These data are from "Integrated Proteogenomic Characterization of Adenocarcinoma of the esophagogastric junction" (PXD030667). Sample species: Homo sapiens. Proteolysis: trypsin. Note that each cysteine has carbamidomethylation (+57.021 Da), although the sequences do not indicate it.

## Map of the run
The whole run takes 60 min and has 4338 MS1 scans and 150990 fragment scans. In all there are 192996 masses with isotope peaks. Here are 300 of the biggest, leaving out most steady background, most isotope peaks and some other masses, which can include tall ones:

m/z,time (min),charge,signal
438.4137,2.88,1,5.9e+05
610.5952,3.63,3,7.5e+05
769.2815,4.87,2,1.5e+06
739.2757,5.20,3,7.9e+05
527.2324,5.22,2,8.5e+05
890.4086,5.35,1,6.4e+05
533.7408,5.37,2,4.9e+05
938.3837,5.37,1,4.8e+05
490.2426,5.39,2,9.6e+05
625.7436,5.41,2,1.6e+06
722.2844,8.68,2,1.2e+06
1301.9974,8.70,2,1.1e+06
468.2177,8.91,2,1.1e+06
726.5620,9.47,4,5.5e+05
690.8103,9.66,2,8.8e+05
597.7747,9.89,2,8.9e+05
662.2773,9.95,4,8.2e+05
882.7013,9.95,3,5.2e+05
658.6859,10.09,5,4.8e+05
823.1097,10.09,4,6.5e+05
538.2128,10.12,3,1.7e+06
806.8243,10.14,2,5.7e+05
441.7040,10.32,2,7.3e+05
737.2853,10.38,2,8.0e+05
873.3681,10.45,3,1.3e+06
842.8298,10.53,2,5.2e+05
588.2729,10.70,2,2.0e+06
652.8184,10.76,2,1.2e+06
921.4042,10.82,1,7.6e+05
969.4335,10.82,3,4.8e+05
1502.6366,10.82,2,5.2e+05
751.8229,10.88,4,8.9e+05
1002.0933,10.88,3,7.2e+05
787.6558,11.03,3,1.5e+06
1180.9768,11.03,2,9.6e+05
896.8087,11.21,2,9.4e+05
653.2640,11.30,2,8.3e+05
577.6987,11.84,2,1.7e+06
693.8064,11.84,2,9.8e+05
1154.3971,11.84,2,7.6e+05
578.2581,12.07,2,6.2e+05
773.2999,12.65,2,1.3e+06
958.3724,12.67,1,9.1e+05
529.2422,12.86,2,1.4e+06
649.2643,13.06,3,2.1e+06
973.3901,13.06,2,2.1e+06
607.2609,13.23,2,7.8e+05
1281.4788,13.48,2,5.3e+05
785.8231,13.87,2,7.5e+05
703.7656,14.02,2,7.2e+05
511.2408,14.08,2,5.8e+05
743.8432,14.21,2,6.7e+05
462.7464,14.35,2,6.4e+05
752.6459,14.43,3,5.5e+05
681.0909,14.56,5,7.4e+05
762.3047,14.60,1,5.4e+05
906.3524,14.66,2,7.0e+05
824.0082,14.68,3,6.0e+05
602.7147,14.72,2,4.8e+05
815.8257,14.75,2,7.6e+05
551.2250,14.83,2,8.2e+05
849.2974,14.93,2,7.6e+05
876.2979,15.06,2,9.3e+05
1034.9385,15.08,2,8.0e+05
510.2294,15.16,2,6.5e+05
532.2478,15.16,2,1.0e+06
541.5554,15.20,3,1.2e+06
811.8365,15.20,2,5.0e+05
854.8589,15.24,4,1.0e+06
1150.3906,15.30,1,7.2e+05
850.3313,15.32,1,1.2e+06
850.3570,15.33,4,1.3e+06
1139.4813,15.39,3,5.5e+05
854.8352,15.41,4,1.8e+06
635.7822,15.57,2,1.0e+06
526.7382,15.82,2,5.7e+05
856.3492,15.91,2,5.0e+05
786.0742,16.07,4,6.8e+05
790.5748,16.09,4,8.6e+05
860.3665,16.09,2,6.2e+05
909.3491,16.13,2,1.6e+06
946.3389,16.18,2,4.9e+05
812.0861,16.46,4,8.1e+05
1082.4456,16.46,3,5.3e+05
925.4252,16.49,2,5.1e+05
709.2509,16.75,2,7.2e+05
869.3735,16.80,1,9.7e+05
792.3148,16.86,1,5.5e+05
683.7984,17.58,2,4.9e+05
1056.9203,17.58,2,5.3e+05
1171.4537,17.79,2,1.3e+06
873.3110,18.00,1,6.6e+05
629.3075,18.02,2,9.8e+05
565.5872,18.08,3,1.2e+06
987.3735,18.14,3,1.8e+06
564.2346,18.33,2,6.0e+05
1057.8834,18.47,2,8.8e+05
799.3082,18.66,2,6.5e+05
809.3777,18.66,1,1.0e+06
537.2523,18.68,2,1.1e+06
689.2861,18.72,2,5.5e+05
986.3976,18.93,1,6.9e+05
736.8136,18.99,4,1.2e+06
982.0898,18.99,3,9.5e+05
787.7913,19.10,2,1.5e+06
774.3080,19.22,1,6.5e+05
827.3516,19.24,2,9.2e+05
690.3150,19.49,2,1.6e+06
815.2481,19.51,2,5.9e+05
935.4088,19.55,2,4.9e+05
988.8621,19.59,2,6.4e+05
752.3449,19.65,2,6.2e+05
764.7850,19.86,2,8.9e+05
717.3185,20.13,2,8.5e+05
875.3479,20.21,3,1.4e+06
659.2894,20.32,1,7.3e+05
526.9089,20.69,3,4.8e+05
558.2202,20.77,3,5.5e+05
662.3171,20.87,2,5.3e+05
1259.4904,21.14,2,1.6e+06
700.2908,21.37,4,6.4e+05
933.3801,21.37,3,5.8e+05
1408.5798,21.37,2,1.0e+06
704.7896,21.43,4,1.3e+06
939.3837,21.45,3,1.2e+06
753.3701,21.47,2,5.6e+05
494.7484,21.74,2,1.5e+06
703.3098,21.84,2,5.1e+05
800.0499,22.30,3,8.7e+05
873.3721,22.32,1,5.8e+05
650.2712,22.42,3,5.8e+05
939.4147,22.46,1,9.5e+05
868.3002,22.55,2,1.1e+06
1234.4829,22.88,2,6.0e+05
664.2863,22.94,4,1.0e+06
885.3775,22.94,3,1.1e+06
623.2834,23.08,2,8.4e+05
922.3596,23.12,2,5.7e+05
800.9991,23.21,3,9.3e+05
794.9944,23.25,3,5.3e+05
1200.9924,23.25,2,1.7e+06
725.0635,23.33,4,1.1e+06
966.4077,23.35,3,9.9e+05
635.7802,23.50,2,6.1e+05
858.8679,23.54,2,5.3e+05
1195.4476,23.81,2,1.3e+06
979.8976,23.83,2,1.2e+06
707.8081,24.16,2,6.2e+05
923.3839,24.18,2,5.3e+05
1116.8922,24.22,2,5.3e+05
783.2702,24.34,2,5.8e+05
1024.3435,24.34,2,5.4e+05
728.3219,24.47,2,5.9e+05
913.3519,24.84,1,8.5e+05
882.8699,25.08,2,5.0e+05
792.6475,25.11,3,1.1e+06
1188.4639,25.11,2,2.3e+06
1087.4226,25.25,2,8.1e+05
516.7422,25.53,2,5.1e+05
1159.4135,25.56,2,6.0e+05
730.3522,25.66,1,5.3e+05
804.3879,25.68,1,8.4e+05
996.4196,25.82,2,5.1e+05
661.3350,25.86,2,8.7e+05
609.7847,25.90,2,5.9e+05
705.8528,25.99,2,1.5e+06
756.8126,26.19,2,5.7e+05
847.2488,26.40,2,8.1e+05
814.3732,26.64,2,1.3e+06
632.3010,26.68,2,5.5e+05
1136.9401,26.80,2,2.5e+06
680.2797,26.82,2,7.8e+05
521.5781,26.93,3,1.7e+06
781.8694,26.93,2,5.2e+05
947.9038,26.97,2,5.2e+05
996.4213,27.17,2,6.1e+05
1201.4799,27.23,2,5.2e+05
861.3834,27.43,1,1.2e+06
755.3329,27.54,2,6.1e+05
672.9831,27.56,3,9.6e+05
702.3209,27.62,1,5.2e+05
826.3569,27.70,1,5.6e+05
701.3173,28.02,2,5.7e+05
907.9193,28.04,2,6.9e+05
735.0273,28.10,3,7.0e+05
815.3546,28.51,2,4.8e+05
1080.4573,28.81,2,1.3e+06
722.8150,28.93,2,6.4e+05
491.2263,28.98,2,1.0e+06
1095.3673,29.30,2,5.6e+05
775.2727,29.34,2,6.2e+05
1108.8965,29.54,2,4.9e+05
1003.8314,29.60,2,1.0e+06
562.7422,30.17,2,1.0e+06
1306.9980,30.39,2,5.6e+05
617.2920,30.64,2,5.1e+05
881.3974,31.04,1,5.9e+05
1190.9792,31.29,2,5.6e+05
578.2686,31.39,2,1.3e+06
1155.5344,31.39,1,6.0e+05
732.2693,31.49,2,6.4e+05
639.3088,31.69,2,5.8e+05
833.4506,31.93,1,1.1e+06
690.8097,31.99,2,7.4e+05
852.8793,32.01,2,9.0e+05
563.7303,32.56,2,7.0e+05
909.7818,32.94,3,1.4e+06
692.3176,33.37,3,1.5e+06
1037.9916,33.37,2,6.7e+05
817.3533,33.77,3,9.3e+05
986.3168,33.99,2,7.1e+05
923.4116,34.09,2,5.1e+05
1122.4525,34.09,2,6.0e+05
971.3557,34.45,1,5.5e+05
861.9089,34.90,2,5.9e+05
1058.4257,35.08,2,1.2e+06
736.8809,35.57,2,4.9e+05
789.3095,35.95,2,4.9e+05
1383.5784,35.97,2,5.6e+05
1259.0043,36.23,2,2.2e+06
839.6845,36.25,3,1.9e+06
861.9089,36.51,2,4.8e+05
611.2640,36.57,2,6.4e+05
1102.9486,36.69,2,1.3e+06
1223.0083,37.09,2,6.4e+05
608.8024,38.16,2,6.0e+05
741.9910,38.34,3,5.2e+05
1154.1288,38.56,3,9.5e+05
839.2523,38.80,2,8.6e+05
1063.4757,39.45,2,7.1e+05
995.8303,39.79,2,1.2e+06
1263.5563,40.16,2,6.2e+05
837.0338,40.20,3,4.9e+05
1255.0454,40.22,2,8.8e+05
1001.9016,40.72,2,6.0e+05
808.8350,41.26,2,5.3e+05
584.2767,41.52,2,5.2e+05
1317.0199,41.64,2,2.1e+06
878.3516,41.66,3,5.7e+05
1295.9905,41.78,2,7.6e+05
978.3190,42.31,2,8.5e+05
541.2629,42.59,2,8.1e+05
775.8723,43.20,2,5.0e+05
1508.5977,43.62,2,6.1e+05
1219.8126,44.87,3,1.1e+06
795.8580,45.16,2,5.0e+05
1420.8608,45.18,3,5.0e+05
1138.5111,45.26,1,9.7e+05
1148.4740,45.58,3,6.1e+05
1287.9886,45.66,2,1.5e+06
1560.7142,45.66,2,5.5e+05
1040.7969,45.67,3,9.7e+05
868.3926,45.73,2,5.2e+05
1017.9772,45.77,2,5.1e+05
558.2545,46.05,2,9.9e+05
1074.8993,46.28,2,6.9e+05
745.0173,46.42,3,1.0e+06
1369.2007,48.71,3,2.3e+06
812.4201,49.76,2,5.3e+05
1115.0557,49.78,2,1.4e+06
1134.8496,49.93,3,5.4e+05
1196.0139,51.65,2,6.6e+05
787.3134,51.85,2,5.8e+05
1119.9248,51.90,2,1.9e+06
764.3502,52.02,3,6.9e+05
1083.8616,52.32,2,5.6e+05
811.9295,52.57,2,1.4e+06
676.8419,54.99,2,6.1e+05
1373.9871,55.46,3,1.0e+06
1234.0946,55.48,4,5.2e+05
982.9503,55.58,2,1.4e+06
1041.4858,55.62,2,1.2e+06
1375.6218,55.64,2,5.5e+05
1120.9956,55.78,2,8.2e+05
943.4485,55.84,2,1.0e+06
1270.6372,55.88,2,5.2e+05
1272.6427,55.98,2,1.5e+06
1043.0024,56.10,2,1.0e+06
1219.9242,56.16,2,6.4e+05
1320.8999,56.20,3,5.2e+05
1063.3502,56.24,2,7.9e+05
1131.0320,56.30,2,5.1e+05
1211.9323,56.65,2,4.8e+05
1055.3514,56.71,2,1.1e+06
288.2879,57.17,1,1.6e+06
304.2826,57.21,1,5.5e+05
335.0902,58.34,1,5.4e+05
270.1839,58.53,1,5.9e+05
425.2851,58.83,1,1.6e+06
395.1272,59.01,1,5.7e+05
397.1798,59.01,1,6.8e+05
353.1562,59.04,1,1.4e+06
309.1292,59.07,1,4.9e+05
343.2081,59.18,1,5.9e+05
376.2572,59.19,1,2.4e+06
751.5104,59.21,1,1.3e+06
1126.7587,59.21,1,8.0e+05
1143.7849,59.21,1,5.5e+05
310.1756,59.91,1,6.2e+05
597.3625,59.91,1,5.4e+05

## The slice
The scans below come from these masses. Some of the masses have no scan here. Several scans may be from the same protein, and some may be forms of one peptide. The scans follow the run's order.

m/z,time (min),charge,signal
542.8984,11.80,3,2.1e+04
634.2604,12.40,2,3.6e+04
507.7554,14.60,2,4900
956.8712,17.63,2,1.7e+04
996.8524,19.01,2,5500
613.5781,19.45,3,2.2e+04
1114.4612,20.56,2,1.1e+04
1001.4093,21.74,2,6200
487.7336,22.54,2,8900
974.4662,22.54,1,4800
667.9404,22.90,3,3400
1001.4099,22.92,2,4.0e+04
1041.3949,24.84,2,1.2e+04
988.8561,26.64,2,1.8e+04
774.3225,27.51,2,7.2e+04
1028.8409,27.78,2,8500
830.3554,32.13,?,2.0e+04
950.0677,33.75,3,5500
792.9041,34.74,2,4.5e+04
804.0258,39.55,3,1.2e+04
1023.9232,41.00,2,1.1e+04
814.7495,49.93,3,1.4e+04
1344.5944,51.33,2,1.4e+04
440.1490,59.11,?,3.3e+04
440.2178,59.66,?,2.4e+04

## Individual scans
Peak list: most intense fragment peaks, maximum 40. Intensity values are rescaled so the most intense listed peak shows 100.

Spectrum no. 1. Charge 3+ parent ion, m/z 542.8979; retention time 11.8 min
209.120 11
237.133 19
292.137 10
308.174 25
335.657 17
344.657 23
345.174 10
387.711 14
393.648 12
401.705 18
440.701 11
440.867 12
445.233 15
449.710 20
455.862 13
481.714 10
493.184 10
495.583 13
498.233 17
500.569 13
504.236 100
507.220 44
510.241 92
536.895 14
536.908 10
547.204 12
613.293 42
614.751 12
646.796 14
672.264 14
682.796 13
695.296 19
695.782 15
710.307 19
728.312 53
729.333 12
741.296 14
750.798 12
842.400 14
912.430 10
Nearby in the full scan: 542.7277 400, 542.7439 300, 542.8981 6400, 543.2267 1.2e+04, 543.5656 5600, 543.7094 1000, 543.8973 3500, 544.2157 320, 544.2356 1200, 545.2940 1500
Assignments: 613.293: y5 | 728.312: y6 +D | 695.782: y12 2+ | 237.133: b2 +HV | 308.174: b3 +A | 445.233: b4 +H | 393.648: b7 2+ +S(ph)SS | 614.751: b11 2+ | 672.264: b12 2+ +D | 710.307: y6-H2O | 646.796: y12-H3PO4 2+ | 344.657: b7-H3PO4 2+ | 510.241: parent-H3PO4 3+ | 536.895: parent-H2O 3+
Possible sequences:
- HVAHS(ph)SSLDDVDHK (about even, 45%)
- HVAHSS(ph)SLDDVDHK (less likely, 25%)
- HVAHSSS(ph)LDDVDHK (less likely, 25%)
Same sequence; the site is what is uncertain.
Protein: Stromal interaction molecule 1 (STIM1, Q13586)

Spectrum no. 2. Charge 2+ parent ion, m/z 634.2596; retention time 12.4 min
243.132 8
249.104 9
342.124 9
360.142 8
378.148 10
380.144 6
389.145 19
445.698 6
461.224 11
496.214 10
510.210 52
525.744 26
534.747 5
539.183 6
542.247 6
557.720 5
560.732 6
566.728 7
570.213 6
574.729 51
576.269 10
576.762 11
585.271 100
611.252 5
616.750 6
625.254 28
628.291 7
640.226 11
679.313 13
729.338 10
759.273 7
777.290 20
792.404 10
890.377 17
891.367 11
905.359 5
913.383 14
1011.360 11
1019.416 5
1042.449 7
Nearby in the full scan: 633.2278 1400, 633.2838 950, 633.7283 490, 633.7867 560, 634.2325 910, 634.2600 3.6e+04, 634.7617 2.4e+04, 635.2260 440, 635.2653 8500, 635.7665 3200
Assignments: 249.104: y2 +ET | 378.148: y3 +E | 628.291: y5 +HL | 729.338: y6 +T | 1011.360: y8 +S(ph)D | 570.213: y9 2+ +Q | 539.183: b4 | 640.226: b5 +T | 777.290: b6 +H | 389.145: b6 2+ | 890.377: b7 +L | 445.698: b7 2+ | 1019.416: b8 +E | 510.210: b8 2+ | 574.729: b9 2+ +E | 360.142: y3-H2O | 913.383: y8-H3PO4 | 542.247: b5-H3PO4 | 679.313: b6-H3PO4 | 759.273: b6-H2O | 380.144: b6-H2O 2+ | 792.404: b7-H3PO4 | 461.224: b8-H3PO4 2+ | 525.744: b9-H3PO4 2+ | 585.271: parent-H3PO4 2+ | 625.254: parent-H2O 2+ | 243.132: internal-LE
Possible sequences:
- KQS(ph)DTHLEET (almost certain, 99%)
Protein: Programmed cell death 1 ligand 1 (CD274, Q9NZQ7)

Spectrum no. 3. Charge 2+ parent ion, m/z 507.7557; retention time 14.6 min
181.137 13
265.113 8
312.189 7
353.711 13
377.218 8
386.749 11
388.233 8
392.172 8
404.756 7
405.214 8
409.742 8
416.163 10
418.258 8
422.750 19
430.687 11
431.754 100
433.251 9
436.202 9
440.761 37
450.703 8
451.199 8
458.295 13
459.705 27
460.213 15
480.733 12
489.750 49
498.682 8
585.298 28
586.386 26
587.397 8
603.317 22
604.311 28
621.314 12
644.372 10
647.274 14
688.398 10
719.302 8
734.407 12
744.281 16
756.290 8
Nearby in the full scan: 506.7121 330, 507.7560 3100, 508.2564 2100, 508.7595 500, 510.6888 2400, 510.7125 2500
Assignments: no assignments
Possible sequences: unknown

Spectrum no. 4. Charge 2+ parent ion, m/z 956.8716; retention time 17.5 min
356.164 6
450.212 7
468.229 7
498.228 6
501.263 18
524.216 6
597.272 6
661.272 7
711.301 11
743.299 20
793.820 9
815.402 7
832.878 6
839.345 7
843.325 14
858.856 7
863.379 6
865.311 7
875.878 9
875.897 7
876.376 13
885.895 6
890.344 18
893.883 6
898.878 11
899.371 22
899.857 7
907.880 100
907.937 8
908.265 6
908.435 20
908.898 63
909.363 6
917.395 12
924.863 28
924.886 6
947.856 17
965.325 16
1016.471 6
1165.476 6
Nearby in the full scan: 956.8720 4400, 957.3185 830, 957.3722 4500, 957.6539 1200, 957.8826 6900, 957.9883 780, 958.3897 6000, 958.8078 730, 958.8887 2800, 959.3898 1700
Assignments: 524.216: y4 | 661.272: y5 +H | 899.371: y15 2+ | 965.325: b8 | 597.272: y5-CH4SO | 743.299: y13-H3PO4 2+ | 793.820: y14-H3PO4 2+ | 890.344: y15-H2O 2+ | 907.880: parent-H3PO4 2+ | 947.856: parent-H2O 2+
Possible sequences:
- DLTHS(ph)DSESSLHM(ox)SDR (more likely than not, 65%)
- DLTHSDS(ph)ESSLHM(ox)SDR (less likely, 10%)
- DLTHSDSESS(ph)LHM(ox)SDR (less likely, 5%)
- DLTHSDSES(ph)SLHM(ox)SDR (less likely, 5%)
Same sequence; the site is what is uncertain.
Protein: Stromal interaction molecule 1 (STIM1, Q13586)

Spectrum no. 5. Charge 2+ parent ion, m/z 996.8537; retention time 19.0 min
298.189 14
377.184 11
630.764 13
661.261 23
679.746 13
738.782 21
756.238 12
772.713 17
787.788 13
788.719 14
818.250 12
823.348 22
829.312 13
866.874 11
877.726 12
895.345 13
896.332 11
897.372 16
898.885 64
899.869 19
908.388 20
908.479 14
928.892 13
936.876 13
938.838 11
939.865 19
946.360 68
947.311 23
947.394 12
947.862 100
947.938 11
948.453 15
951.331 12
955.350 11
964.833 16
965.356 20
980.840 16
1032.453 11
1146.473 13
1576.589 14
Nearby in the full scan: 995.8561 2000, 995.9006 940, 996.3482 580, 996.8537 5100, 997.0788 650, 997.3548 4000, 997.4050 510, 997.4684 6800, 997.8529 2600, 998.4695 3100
Assignments: 377.184: y3 +SDR | 661.261: y5 +HM(ox) | 1146.473: y10-H3PO4 | 947.311: b8-H2O | 947.862: parent-H3PO4 2+
Possible sequences:
- DLTHS(ph)DSESS(ph)LHM(ox)SDR (less likely, 20%)
- DLTHS(ph)DSES(ph)SLHM(ox)SDR (less likely, 10%)
- DLT(ph)HSDSESS(ph)LHM(ox)SDR (less likely, 10%)
- DLTHS(ph)DS(ph)ESSLHM(ox)SDR (less likely, 5%)
- something unlisted (about even, 55%)
Same sequence; the site is what is uncertain.
Protein: Stromal interaction molecule 1 (STIM1, Q13586), if the peptide is right

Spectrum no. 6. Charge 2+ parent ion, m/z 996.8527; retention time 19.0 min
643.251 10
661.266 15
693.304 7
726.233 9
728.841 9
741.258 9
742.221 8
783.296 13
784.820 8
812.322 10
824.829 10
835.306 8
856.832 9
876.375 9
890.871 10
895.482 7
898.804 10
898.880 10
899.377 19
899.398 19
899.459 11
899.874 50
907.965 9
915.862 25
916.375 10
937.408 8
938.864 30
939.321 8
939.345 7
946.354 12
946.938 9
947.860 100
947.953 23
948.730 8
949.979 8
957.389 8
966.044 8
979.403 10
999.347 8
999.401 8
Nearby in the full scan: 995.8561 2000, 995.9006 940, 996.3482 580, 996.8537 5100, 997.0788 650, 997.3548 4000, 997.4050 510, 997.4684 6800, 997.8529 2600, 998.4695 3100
Assignments: 661.266: y5 | 939.345: y15 2+ | 643.251: y5-H2O | 783.296: y13-H3PO4 2+ | 947.860: parent-H3PO4 2+
Possible sequences:
- DLTHS(ph)DSESS(ph)LHM(ox)SDR (less likely, 15%)
- DLTHS(ph)DSES(ph)SLHM(ox)SDR (less likely, 15%)
- DLTHS(ph)DS(ph)ESSLHM(ox)SDR (less likely, 5%)
- DLTHSDSES(ph)S(ph)LHM(ox)SDR (less likely, 5%)
- something unlisted (about even, 60%)
Same sequence; the site is what is uncertain.
Protein: Stromal interaction molecule 1 (STIM1, Q13586), if the peptide is right

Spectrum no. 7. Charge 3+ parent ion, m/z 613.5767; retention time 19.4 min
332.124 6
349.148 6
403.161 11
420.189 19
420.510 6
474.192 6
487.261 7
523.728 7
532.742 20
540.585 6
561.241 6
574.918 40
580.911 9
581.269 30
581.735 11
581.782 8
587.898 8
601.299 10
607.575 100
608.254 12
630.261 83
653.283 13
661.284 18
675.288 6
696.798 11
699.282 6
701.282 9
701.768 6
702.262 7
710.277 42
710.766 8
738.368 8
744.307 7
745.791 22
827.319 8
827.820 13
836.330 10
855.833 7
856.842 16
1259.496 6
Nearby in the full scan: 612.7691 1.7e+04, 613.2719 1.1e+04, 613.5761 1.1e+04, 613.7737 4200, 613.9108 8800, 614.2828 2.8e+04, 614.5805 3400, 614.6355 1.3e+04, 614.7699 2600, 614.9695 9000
Assignments: 699.282: y5 | 836.330: y6 +H | 581.735: y8 2+ +YY | 1259.496: y9 +P | 630.261: y9 2+ | 710.277: y10 2+ +C | 745.791: y11 2+ +A | 827.319: y12 2+ +Y | 855.833: y13 2+ +G | 349.148: b3 +QGY | 420.189: b4 +A | 487.261: y4-H3PO4 | 601.299: y5-H3PO4 | 738.368: y6-H3PO4 | 532.742: y8-H3PO4 2+ | 581.269: y9-H3PO4 2+ | 661.284: y10-H3PO4 2+ | 701.282: y10-H2O 2+ | 701.768: y10-NH3 2+ | 696.798: y11-H3PO4 2+ | 332.124: b3-NH3 | 403.161: b4-NH3 | 580.911: parent-H3PO4 3+ | 607.575: parent-H2O 3+ | 561.241: internal-PYYH | 675.288: internal-PYYHN | 827.820: y12 2+ iso1
Possible sequences:
- QGYACPYYHNS(ph)KDR (almost certain, 99%)
Protein: RING finger protein unkempt homolog (UNK, Q9C0B0)

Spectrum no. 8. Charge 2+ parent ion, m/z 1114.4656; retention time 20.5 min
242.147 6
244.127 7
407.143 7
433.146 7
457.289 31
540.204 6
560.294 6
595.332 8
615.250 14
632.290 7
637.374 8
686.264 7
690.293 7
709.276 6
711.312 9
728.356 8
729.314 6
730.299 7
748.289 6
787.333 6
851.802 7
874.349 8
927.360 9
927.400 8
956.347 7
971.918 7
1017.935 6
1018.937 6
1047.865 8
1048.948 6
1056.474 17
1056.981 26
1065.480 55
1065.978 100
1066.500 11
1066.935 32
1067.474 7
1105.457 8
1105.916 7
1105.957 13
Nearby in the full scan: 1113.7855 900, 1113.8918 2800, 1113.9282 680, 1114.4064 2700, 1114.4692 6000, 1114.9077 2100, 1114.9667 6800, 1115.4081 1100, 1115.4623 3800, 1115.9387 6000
Assignments: 457.289: y4 | 711.312: y6 +SS(ph) | 927.400: y8 +TD | 242.147: b3 +AVA | 615.250: b6 +EED | 729.314: b7 +N | 728.356: y7-H3PO4 | 1065.480: parent-H3PO4 2+ | 1105.457: parent-H2O 2+ | 1105.957: parent-NH3 2+ | 1065.978: parent-H3PO4 2+ iso1
Possible sequences:
- AVAEEDNGSIGEETDSS(ph)PGRK (more likely than not, 75%)
- AVAEEDNGSIGEETDS(ph)SPGRK (less likely, 15%)
Same sequence; the site is what is uncertain.
Protein: Stromal interaction molecule 1 (STIM1, Q13586)

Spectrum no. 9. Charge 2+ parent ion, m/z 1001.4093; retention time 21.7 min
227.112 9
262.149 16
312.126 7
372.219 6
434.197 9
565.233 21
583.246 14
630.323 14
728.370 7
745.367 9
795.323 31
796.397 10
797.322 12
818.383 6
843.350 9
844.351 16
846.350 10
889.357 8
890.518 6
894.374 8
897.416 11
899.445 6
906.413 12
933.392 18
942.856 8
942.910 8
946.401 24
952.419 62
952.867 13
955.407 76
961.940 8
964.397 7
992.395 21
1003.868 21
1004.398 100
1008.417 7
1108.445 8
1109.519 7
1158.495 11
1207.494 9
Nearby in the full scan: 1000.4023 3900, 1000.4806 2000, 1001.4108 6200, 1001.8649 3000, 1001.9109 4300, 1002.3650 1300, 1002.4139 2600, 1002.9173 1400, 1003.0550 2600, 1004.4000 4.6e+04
Assignments: 262.149: y2 +SR | 434.197: y4 +GD | 630.323: y6 +PV | 797.322: y7 +S(ph) | 894.374: y8 +P | 1207.494: y11 +PDT | 889.357: y17 2+ | 312.126: b3 +SHS | 583.246: b6 +PSS | 795.323: b8 +PD | 1108.445: b11 +PDT | 796.397: y8-H3PO4 | 1109.519: y11-H3PO4 | 565.233: b6-H2O | 952.419: parent-H3PO4 2+ | 992.395: parent-H2O 2+
Possible sequences:
- SHSPSSPDPDTPS(ph)PVGDSR (almost certain, 99%)
Protein: Stromal interaction molecule 1 (STIM1, Q13586)

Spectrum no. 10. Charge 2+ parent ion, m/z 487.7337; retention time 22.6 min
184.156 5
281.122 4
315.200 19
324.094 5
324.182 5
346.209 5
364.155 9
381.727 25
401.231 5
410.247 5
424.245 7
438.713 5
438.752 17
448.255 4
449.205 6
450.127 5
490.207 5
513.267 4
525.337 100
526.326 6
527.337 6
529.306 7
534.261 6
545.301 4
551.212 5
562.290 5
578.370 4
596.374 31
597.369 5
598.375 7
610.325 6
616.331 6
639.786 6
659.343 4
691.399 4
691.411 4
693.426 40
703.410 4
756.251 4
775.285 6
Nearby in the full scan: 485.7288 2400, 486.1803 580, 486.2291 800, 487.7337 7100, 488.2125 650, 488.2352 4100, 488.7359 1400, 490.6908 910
Assignments: 315.200: y3 +PAK | 525.337: y5 +PL | 596.374: y6 +A | 693.426: y7 +P | 381.727: y8-H3PO4 2+ | 410.247: y9-H3PO4 2+ | 281.122: b4-H3PO4 | 562.290: b7-H3PO4 | 659.343: b8-H3PO4 | 438.752: parent-H3PO4 2+
Possible sequences:
- GGS(ph)PAPLPAK (almost certain, 99%)
Protein: BRD4-interacting chromatin-remodeling complex-associated protein (BICRA, Q9NZM4)

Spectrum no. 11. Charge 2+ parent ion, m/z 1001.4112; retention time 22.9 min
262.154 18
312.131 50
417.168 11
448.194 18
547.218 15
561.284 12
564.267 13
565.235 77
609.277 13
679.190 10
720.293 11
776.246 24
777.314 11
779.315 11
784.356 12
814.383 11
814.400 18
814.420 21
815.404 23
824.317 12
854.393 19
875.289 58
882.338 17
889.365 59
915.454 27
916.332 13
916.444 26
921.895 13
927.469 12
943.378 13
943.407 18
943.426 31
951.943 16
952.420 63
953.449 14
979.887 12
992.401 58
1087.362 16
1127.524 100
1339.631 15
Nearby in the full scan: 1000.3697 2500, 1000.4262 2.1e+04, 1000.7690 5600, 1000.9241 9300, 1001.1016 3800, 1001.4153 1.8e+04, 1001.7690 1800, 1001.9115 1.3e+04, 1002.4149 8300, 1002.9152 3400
The same precursor as scan 9. A modification may sit on another residue here, which would move the fragments between the two sites. The peaks in common include that scan's b3, y2 and y17 2+.
Assignments: 262.154: y2 +SR | 814.400: y8 | 915.454: y9 +T | 1127.524: y11 +PD | 564.267: y11 2+ | 1339.631: y13 +PD | 889.365: y17 2+ | 312.131: b3 +SHS | 875.289: b8 | 1087.362: b10 +PD | 417.168: y4-NH3 | 565.235: b6-H3PO4 | 777.314: b8-H3PO4 | 952.420: parent-H3PO4 2+ | 992.401: parent-H2O 2+
Possible sequences:
- SHSPSS(ph)PDPDTPSPVGDSR (about even, 55%)
- SHSPS(ph)SPDPDTPSPVGDSR (less likely, 30%)
Same sequence; the site is what is uncertain.
Protein: Stromal interaction molecule 1 (STIM1, Q13586)

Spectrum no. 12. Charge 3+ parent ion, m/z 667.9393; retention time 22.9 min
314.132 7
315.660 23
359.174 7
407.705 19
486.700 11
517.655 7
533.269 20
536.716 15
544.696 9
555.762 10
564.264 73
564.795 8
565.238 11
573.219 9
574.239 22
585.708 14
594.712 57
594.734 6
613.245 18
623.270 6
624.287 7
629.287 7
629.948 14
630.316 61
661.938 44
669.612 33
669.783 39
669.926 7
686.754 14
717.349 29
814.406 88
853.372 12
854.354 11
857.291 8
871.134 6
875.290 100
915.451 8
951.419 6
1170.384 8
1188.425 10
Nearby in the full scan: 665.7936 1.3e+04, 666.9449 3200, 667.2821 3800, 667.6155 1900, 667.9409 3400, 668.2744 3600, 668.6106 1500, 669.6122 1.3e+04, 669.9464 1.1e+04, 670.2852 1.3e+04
Assignments: 533.269: y5 | 630.316: y6 +P | 315.660: y6 2+ | 717.349: y7 +S | 359.174: y7 2+ | 814.406: y8 +P | 407.705: y8 2+ | 915.451: y9 +T | 564.264: y11 2+ +PD | 875.290: b8 | 1188.425: b11 +PDT | 594.712: b11 2+ | 686.754: b13 2+ +PS | 555.762: y11-NH3 2+ | 565.238: b6-H3PO4 | 857.291: b8-H2O | 585.708: b11-H2O 2+ | 661.938: parent-H2O 3+ | 314.132: internal-PDT
Possible sequences:
- SHS(ph)PSSPDPDTPSPVGDSR (less likely, 35%)
- SHSPSS(ph)PDPDTPSPVGDSR (less likely, 25%)
- S(ph)HSPSSPDPDTPSPVGDSR (less likely, 15%)
- SHSPS(ph)SPDPDTPSPVGDSR (less likely, 10%)
Same sequence; the site is what is uncertain.
Protein: Stromal interaction molecule 1 (STIM1, Q13586)

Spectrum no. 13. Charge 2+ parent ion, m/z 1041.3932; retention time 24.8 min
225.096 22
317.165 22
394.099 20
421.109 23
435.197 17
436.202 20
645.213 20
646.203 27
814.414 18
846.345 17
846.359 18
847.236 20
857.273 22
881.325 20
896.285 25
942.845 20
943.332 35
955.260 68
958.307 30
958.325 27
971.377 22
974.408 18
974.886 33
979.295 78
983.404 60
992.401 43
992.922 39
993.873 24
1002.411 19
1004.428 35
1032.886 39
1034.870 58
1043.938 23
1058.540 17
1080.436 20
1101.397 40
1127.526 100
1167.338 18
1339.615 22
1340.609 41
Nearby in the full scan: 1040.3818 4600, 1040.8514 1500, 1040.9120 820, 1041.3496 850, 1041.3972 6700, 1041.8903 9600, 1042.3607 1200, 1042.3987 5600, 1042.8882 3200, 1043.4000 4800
Assignments: 814.414: y8 | 1127.526: y11 +PDT | 1339.615: y13 +PD | 225.096: b2 +SH | 955.260: b8 | 1167.338: b10 +PD | 645.213: b6-H3PO4 | 857.273: b8-H3PO4 | 992.401: parent-H3PO4 2+ | 1032.886: parent-NH3 2+
Possible sequences:
- SHS(ph)PSS(ph)PDPDTPSPVGDSR (about even, 45%)
- SHS(ph)PS(ph)SPDPDTPSPVGDSR (less likely, 20%)
- SHSPS(ph)S(ph)PDPDTPSPVGDSR (less likely, 5%)
- S(ph)HS(ph)PSSPDPDTPSPVGDSR (less likely, 5%)
- something unlisted (less likely, 25%)
Same sequence; the site is what is uncertain.
Protein: Stromal interaction molecule 1 (STIM1, Q13586), if the peptide is right

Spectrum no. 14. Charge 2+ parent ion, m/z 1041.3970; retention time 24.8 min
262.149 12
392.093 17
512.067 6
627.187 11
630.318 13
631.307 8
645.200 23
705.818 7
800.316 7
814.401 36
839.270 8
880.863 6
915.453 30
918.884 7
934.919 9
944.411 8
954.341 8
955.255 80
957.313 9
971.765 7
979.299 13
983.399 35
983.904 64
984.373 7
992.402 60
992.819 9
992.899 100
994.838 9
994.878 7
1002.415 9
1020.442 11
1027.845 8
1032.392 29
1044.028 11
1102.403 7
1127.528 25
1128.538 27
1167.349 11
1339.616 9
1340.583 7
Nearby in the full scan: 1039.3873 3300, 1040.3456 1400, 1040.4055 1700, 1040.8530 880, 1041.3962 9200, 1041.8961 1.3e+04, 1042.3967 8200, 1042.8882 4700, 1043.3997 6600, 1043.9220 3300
Assignments: 262.149: y2 +SR | 630.318: y6 | 814.401: y8 +PS | 915.453: y9 +T | 1127.528: y11 +PD | 1339.616: y13 +PD | 392.093: b3 +S(ph)HS | 955.255: b8 | 1167.349: b10 +PD | 954.341: b18 2+ | 880.863: y17-NH3 2+ | 645.200: b6-H3PO4 | 992.402: parent-H3PO4 2+ | 1032.392: parent-H2O 2+ | 992.899: parent-H3PO4 2+ iso1 | 1128.538: y11 iso1
Possible sequences:
- S(ph)HSPSS(ph)PDPDTPSPVGDSR (about even, 45%)
- SHS(ph)PSS(ph)PDPDTPSPVGDSR (less likely, 20%)
- S(ph)HSPS(ph)SPDPDTPSPVGDSR (less likely, 10%)
- SHS(ph)PS(ph)SPDPDTPSPVGDSR (less likely, 5%)
- something unlisted (less likely, 20%)
Same sequence; the site is what is uncertain.
Protein: Stromal interaction molecule 1 (STIM1, Q13586)

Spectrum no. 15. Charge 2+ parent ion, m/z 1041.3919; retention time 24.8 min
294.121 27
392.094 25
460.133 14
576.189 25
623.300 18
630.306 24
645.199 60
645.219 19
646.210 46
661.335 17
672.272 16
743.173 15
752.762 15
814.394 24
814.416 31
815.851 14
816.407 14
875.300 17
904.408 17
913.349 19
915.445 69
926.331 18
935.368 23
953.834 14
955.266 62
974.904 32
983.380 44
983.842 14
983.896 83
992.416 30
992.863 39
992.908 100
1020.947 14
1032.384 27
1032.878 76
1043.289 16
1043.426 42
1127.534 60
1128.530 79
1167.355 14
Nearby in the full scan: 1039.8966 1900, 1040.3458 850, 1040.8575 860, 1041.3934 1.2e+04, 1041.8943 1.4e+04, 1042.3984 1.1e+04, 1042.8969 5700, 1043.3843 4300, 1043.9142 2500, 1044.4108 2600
Assignments: 814.416: y8 | 915.445: y9 +T | 1127.534: y11 +PD | 392.094: b3 +SHS(ph) | 576.189: b5 +PS | 743.173: b6 +S(ph) | 955.266: b8 +PD | 1167.355: b10 +PD | 294.121: b3-H3PO4 | 645.199: b6-H3PO4 | 992.416: parent-H3PO4 2+ | 1032.384: parent-H2O 2+ | 1032.878: parent-NH3 2+ | 1128.530: y11 iso1
Possible sequences:
- SHS(ph)PSS(ph)PDPDTPSPVGDSR (about even, 60%)
- S(ph)HSPSS(ph)PDPDTPSPVGDSR (less likely, 15%)
- SHS(ph)PS(ph)SPDPDTPSPVGDSR (less likely, 5%)
- something unlisted (less likely, 20%)
Same sequence; the site is what is uncertain.
Protein: Stromal interaction molecule 1 (STIM1, Q13586)

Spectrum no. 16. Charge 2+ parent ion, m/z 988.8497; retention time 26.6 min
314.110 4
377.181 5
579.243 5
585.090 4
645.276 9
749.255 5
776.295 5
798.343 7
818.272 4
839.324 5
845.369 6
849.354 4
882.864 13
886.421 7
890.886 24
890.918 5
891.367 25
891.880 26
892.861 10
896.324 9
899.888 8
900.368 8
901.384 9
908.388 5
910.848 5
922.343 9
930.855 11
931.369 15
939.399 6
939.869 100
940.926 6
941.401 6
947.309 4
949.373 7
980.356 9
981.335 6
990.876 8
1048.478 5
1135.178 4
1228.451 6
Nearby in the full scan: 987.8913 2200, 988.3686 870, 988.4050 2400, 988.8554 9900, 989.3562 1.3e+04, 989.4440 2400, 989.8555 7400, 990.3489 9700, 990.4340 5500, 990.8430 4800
Assignments: 377.181: y3 +SDR | 645.276: y5 +HM | 1228.451: y10 | 749.255: b6 | 922.343: y15-H2O 2+ | 818.272: b7-H3PO4 | 947.309: b8-H3PO4 | 939.869: parent-H3PO4 2+ | 980.356: parent-NH3 2+
Possible sequences:
- DLTHS(ph)DS(ph)ESSLHMSDR (less likely, 20%)
- DLTHS(ph)DSESS(ph)LHMSDR (less likely, 15%)
- DLT(ph)HSDS(ph)ESSLHMSDR (less likely, 15%)
- DLTHS(ph)DSES(ph)SLHMSDR (less likely, 15%)
- something unlisted (less likely, 35%)
Same sequence; the site is what is uncertain.
Protein: Stromal interaction molecule 1 (STIM1, Q13586), if the peptide is right

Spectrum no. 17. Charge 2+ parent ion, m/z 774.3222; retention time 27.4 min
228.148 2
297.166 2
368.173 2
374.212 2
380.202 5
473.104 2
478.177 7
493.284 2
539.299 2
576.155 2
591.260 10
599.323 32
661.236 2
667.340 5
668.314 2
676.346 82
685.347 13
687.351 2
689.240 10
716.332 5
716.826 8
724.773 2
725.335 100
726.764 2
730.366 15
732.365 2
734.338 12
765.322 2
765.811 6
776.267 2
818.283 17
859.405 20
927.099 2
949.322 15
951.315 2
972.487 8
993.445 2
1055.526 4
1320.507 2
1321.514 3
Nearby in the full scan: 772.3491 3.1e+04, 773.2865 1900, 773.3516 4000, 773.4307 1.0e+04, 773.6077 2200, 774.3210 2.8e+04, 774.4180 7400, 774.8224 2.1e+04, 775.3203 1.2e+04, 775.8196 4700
Assignments: 374.212: y3 +QAR | 599.323: y5 +PQ | 730.366: y6 +M | 859.405: y7 +E | 972.487: y8 +I | 1320.507: y10 +S(ph)T(ph) | 228.148: b2 +RA | 576.155: b4 +S(ph)T(ph) | 689.240: b5 +I | 818.283: b6 +E | 949.322: b7 +M | 1055.526: y9-H3PO4 | 297.166: b3-H3PO4 | 478.177: b4-H3PO4 | 591.260: b5-H3PO4 | 725.335: parent-H3PO4 2+ | 765.322: parent-H2O 2+ | 765.811: parent-NH3 2+ | 1321.514: y10 iso1
Possible sequences:
- RAS(ph)T(ph)IEMPQQAR (almost certain, 99%)
Protein: Phospholamban (PLN, P26678)

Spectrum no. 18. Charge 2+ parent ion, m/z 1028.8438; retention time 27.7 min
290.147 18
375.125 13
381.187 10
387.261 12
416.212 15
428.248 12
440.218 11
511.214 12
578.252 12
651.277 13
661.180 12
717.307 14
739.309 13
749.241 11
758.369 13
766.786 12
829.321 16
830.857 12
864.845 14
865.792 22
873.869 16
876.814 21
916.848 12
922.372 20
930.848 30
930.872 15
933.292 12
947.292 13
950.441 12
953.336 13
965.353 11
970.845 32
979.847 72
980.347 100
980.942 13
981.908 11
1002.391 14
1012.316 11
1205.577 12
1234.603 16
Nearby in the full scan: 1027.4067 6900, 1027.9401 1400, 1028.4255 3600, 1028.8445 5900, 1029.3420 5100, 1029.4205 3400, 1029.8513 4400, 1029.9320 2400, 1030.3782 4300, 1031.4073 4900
Assignments: 290.147: y2 +DR | 749.241: b6 | 865.792: y14-H3PO4 2+ | 651.277: b6-H3PO4 | 979.847: parent-H3PO4 2+ | 980.347: parent-H3PO4 2+ iso1
Possible sequences:
- DLTHS(ph)DSES(ph)SLHMS(ph)DR (less likely, 10%)
- DLTHS(ph)DSESS(ph)LHMS(ph)DR (less likely, 10%)
- DLTHS(ph)DSES(ph)S(ph)LHMSDR (less likely, 5%)
- DLTHS(ph)DS(ph)ESS(ph)LHMSDR (less likely, 5%)
- something unlisted (more likely than not, 70%)
Same sequence; the site is what is uncertain.
Protein: Stromal interaction molecule 1 (STIM1, Q13586), if the peptide is right

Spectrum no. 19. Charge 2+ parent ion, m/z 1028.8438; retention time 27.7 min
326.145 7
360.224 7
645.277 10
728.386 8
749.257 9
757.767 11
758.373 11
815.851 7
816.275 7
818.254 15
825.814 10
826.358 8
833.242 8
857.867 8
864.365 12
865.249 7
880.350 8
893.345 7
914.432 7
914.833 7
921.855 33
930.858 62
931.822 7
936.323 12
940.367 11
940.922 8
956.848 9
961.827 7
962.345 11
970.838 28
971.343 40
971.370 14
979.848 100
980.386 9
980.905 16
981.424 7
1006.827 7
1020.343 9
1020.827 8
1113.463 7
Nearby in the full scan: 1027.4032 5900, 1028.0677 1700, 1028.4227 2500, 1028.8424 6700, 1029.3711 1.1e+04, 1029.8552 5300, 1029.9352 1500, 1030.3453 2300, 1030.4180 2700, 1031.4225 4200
Assignments: 645.277: y5 | 758.373: y6 +L | 971.343: y15 2+ | 749.257: b6 | 979.848: parent-H3PO4 2+ | 1020.343: parent-NH3 2+
Possible sequences:
- DLTHS(ph)DSES(ph)S(ph)LHMSDR (less likely, 15%)
- DLTHS(ph)DS(ph)ESS(ph)LHMSDR (less likely, 10%)
- DLTHS(ph)DS(ph)ES(ph)SLHMSDR (less likely, 5%)
- something unlisted (more likely than not, 70%)
Same sequence; the site is what is uncertain.
Protein: Stromal interaction molecule 1 (STIM1, Q13586), if the peptide is right

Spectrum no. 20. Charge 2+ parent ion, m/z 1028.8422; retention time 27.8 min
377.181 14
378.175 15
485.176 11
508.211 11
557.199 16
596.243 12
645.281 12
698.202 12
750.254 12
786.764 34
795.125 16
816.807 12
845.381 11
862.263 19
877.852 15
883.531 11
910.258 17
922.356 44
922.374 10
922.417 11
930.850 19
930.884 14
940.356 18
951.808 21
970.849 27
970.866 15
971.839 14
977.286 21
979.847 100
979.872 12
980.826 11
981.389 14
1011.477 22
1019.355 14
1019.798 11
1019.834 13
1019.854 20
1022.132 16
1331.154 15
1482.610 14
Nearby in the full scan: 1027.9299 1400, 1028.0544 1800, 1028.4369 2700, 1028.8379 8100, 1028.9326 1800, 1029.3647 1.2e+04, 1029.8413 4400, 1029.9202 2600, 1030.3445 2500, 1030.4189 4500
Assignments: 377.181: y3 +SDR | 508.211: y4 +M | 645.281: y5 +H | 845.381: y7 +SL | 922.356: y15-H3PO4 2+ | 979.847: parent-H3PO4 2+ | 1019.834: parent-H2O 2+
Possible sequences:
- DLTHS(ph)DS(ph)ES(ph)SLHMSDR (less likely, 25%)
- DLT(ph)HS(ph)DSES(ph)SLHMSDR (less likely, 20%)
- DLT(ph)HSDS(ph)ES(ph)SLHMSDR (less likely, 10%)
- DLT(ph)HS(ph)DS(ph)ESSLHMSDR (less likely, 5%)
- something unlisted (about even, 40%)
Same sequence; the site is what is uncertain.
Protein: Stromal interaction molecule 1 (STIM1, Q13586), if the peptide is right

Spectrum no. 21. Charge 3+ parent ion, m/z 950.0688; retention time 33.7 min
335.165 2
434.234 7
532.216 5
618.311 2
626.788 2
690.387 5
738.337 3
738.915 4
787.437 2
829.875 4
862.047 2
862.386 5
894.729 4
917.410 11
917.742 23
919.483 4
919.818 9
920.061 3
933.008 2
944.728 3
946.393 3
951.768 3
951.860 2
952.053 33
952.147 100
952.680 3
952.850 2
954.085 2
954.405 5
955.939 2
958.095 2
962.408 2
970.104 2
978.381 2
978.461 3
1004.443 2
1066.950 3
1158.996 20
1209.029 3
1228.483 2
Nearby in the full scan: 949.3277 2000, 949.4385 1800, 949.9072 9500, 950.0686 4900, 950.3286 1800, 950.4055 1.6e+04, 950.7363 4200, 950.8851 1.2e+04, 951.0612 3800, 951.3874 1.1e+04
Assignments: 1066.950: y19 2+ | 1158.996: y21 2+ +PS | 532.216: b5 | 335.165: b4-H3PO4 | 434.234: b5-H3PO4 | 1228.483: b23-NH3 2+ | 917.410: parent-H3PO4 3+ | 917.742: parent-H3PO4 3+ iso1
Possible sequences:
- S(ph)PPAVPSPPSSTDHSSHFSNFNDNSR (about even, 60%)
- something unlisted (about even, 40%)
Protein: Probable helicase with zinc finger domain (HELZ, P42694), if the peptide is right

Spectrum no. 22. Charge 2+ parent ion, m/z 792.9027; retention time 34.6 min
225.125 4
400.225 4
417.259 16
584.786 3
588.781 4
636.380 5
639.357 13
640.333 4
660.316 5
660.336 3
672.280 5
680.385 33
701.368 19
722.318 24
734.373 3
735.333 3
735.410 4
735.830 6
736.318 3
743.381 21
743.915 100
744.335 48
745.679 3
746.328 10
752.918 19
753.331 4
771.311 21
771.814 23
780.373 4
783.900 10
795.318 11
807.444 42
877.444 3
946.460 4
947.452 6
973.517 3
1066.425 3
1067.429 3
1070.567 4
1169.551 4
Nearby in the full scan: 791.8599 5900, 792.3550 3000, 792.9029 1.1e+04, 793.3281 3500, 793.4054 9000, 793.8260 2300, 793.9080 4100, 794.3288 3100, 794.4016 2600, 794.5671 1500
Assignments: 400.225: y4 | 639.357: y7 +PAA | 807.444: y9 +PA | 584.786: y12 2+ +PPS(ph) | 417.259: b3 +LFR | 946.460: b8 | 973.517: y11-H3PO4 | 1070.567: y12-H3PO4 | 680.385: b6-H3PO4 | 743.915: parent-H3PO4 2+ | 783.900: parent-H2O 2+
Possible sequences:
- LFRPPS(ph)PAPAAPGAR (highly likely, 90%)
Protein: Threonylcarbamoyl-AMP synthase (YRDC, Q86U90)

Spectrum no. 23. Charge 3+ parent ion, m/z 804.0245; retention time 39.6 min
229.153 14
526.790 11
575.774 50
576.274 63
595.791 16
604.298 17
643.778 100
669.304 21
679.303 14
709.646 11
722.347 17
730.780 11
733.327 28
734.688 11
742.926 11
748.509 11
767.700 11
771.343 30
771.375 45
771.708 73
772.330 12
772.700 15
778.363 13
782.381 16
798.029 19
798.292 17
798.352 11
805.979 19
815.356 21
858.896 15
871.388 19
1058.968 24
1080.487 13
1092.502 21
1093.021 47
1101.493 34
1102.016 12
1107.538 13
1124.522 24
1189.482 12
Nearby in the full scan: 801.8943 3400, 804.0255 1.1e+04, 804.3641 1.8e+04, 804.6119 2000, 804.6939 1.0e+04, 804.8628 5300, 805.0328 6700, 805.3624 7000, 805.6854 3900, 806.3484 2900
Assignments: 1189.482: y11 | 643.778: y12 2+ +P | 679.303: y13 2+ +A | 771.343: y15 2+ +PS | 871.388: y17 2+ +LS | 1101.493: y21 2+ | 669.304: b6 | 782.381: b7 +L | 1124.522: b11 | 722.347: y15-H3PO4 2+ | 1092.502: y21-H2O 2+ | 771.375: parent-H3PO4 3+ | 798.029: parent-H2O 3+ | 798.352: parent-NH3 3+ | 771.708: parent-H3PO4 3+ iso1
Possible sequences:
- AHSLMELSPSAPPGGS(ph)PHLDSSR (about even, 60%)
- AHSLMELSPSAPPGGSPHLDS(ph)SR (less likely, 15%)
- AHSLMELSPSAPPGGSPHLDSS(ph)R (less likely, 10%)
Same sequence; the site is what is uncertain.
Protein: Stromal interaction molecule 1 (STIM1, Q13586)

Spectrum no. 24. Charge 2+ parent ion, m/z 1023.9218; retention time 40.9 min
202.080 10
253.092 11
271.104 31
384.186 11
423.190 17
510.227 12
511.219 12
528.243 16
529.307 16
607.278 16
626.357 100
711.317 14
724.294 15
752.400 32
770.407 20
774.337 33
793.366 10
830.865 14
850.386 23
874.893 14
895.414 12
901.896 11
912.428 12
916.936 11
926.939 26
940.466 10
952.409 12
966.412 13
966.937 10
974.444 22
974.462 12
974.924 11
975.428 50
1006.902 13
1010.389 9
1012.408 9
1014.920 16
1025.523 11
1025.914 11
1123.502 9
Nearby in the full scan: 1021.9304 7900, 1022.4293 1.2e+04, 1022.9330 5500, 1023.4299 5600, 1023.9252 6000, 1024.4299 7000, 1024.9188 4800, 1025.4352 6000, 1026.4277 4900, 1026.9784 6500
Assignments: 529.307: y5 | 626.357: y6 +P | 793.366: y7 +S(ph) | 850.386: y8 +G | 1123.502: y10 +LC | 711.317: y13 2+ +PSN | 202.080: b2 +NS | 752.400: y8-H3PO4 | 912.428: y9-H3PO4 | 1025.523: y10-H3PO4 | 774.337: y15-H3PO4 2+ | 830.865: y16-H3PO4 2+ | 271.104: b3-H2O | 384.186: b4-H2O | 528.243: b6-H3PO4 | 974.924: parent-H3PO4 2+ | 1014.920: parent-H2O 2+
Possible sequences:
- NSSLGS(ph)PSNLCGS(ph)PPGSIR (highly likely, 85%)
- NSS(ph)LGSPSNLCGS(ph)PPGSIR (less likely, 10%)
Same sequence; the site is what is uncertain.
Protein: RING finger protein unkempt homolog (UNK, Q9C0B0)

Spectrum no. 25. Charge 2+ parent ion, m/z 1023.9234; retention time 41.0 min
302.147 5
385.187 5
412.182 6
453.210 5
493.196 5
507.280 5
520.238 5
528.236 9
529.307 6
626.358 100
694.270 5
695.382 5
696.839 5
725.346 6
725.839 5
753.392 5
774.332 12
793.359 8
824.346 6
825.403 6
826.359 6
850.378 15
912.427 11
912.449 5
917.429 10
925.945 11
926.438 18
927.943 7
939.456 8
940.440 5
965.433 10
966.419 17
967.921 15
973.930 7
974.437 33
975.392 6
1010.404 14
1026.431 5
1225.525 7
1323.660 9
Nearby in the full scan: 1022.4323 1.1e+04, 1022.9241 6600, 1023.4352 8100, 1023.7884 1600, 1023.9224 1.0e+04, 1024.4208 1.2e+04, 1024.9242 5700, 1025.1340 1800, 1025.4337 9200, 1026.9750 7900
The same precursor as scan 24 and at about the same time. Shared peaks include that scan's y5, y6, y7 and y8.
Assignments: 529.307: y5 | 626.358: y6 +P | 793.359: y7 +S(ph) | 850.378: y8 +G | 1010.404: y9 +C | 695.382: y7-H3PO4 | 912.427: y9-H3PO4 | 1323.660: y13-H3PO4 | 774.332: y15-H3PO4 2+ | 528.236: b6-H3PO4 | 826.359: b9-H3PO4 | 939.456: b10-H3PO4
Possible sequences:
- NSSLGS(ph)PSNLCGS(ph)PPGSIR (more likely than not, 80%)
- something unlisted (less likely, 20%)
Protein: RING finger protein unkempt homolog (UNK, Q9C0B0), if the peptide is right

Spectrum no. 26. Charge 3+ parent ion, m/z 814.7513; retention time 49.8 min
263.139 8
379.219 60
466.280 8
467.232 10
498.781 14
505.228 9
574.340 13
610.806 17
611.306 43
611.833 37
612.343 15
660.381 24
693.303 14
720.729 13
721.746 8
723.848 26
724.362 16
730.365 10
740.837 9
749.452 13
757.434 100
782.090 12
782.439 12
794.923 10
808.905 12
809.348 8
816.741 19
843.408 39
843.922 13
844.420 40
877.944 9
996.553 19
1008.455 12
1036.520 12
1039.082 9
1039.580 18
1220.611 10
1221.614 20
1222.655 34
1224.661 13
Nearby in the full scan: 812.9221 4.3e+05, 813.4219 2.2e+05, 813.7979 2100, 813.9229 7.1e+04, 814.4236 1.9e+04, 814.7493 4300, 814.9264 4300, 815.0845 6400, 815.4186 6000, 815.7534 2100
Assignments: 466.280: y4 | 660.381: y6 +PP | 757.434: y7 +P | 379.219: y7 2+ | 996.553: y10 +PAA | 498.781: y10 2+ | 1222.655: y12 +PE | 611.833: y12 2+ | 1039.082: y20 2+ | 1008.455: b9 | 1220.611: b11 +LV | 610.806: b11 2+ | 723.848: b13 2+ +PE | 843.408: b16 2+ +PAA | 782.090: parent-H3PO4 3+ | 1039.580: y20 2+ iso1
Possible sequences:
- S(ph)PTPPPTLHLVPEPAAPPPPPPR (more likely than not, 70%)
- SPT(ph)PPPTLHLVPEPAAPPPPPPR (less likely, 15%)
Same sequence; the site is what is uncertain.
Protein: BRD4-interacting chromatin-remodeling complex-associated protein (BICRA, Q9NZM4)

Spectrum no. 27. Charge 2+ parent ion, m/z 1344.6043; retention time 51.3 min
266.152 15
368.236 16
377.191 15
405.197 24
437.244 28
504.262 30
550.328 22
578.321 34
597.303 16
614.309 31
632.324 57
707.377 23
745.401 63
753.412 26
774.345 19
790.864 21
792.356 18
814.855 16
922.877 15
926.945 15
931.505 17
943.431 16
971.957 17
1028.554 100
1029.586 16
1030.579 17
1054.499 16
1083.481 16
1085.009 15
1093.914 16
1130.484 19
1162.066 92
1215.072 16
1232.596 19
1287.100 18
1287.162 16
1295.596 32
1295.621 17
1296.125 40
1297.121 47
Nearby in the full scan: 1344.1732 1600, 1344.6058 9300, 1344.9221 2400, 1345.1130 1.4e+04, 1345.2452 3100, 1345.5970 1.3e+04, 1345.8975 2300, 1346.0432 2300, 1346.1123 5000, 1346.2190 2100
Assignments: 405.197: y3 +EEK | 504.262: y4 +V | 632.324: y5 +Q | 745.401: y6 +L | 931.505: y8 +SV | 1028.554: y9 +P | 792.356: y13 2+ | 922.877: b17 2+ | 614.309: y5-H2O | 1054.499: y18-H3PO4 2+ | 578.321: b7-H2O | 707.377: b8-NH3 | 1295.621: parent-H3PO4 2+ | 1296.125: parent-H3PO4 2+ iso1
Possible sequences:
- GAASPVLQEDHCDS(ph)LPSVLQVEEK (about even, 50%)
- GAAS(ph)PVLQEDHCDSLPSVLQVEEK (about even, 40%)
Same sequence; the site is what is uncertain.
Protein: Junction-mediating and -regulatory protein (JMY, Q8N9B5)

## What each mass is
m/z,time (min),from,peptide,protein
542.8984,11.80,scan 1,HVAHS(ph)SSLDDVDHK (site uncertain),STIM1
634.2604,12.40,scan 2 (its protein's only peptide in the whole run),KQS(ph)DTHLEET,CD274 (rests on one peptide)
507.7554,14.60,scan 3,unknown,-
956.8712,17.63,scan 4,DLTHS(ph)DSESSLHM(ox)SDR (site uncertain),STIM1
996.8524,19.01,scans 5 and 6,DLTHS(ph)DSESS(ph)LHM(ox)SDR (only a guess),"STIM1, if the peptide is right"
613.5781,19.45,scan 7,QGYACPYYHNS(ph)KDR,UNK
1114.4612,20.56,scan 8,AVAEEDNGSIGEETDSS(ph)PGRK (site uncertain),STIM1
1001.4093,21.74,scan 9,SHSPSSPDPDTPS(ph)PVGDSR,STIM1
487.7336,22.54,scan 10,GGS(ph)PAPLPAK,BICRA
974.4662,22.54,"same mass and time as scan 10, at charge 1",GGS(ph)PAPLPAK,BICRA
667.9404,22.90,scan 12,SHS(ph)PSSPDPDTPSPVGDSR (site uncertain),STIM1
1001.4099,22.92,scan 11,SHSPSS(ph)PDPDTPSPVGDSR (site uncertain),STIM1
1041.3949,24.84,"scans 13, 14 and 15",SHS(ph)PSS(ph)PDPDTPSPVGDSR (site uncertain),STIM1
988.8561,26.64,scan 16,DLTHS(ph)DS(ph)ESSLHMSDR (only a guess),"STIM1, if the peptide is right"
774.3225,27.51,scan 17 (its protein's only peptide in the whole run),RAS(ph)T(ph)IEMPQQAR,PLN (rests on one peptide)
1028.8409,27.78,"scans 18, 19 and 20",DLTHS(ph)DS(ph)ES(ph)SLHMSDR (only a guess),"STIM1, if the peptide is right"
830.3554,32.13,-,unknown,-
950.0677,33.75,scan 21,S(ph)PPAVPSPPSSTDHSSHFSNFNDNSR (uncertain),"HELZ, if the peptide is right"
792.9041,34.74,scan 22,LFRPPS(ph)PAPAAPGAR,YRDC
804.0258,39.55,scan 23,AHSLMELSPSAPPGGS(ph)PHLDSSR (site uncertain),STIM1
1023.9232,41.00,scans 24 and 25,NSSLGS(ph)PSNLCGS(ph)PPGSIR (site uncertain),UNK
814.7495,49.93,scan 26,S(ph)PTPPPTLHLVPEPAAPPPPPPR (site uncertain),BICRA
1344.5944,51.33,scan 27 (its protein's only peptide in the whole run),GAASPVLQEDHCDS(ph)LPSVLQVEEK (site uncertain),JMY (rests on one peptide)
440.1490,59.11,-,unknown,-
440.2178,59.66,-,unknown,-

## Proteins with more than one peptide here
- Scans 1, 4, 8, 9, 11, 12, 14, 15 and 23: 5 peptides of Stromal interaction molecule 1 (STIM1, Q13586). These scans cover residues 395-408, 515-530, 593-634 and 652-672 of its 685 residues. Scans 5, 6, 13, 16, 18, 19 and 20 may belong here too.
- Scans 7 and 24: 2 peptides of RING finger protein unkempt homolog (UNK, Q9C0B0). These scans cover residues 230-243 and 373-391 of its 810 residues. Scan 25 may belong here too.
- Scans 10 and 26: 2 peptides of BRD4-interacting chromatin-remodeling complex-associated protein (BICRA, Q9NZM4). These scans cover residues 919-941 and 1411-1420 of its 1560 residues.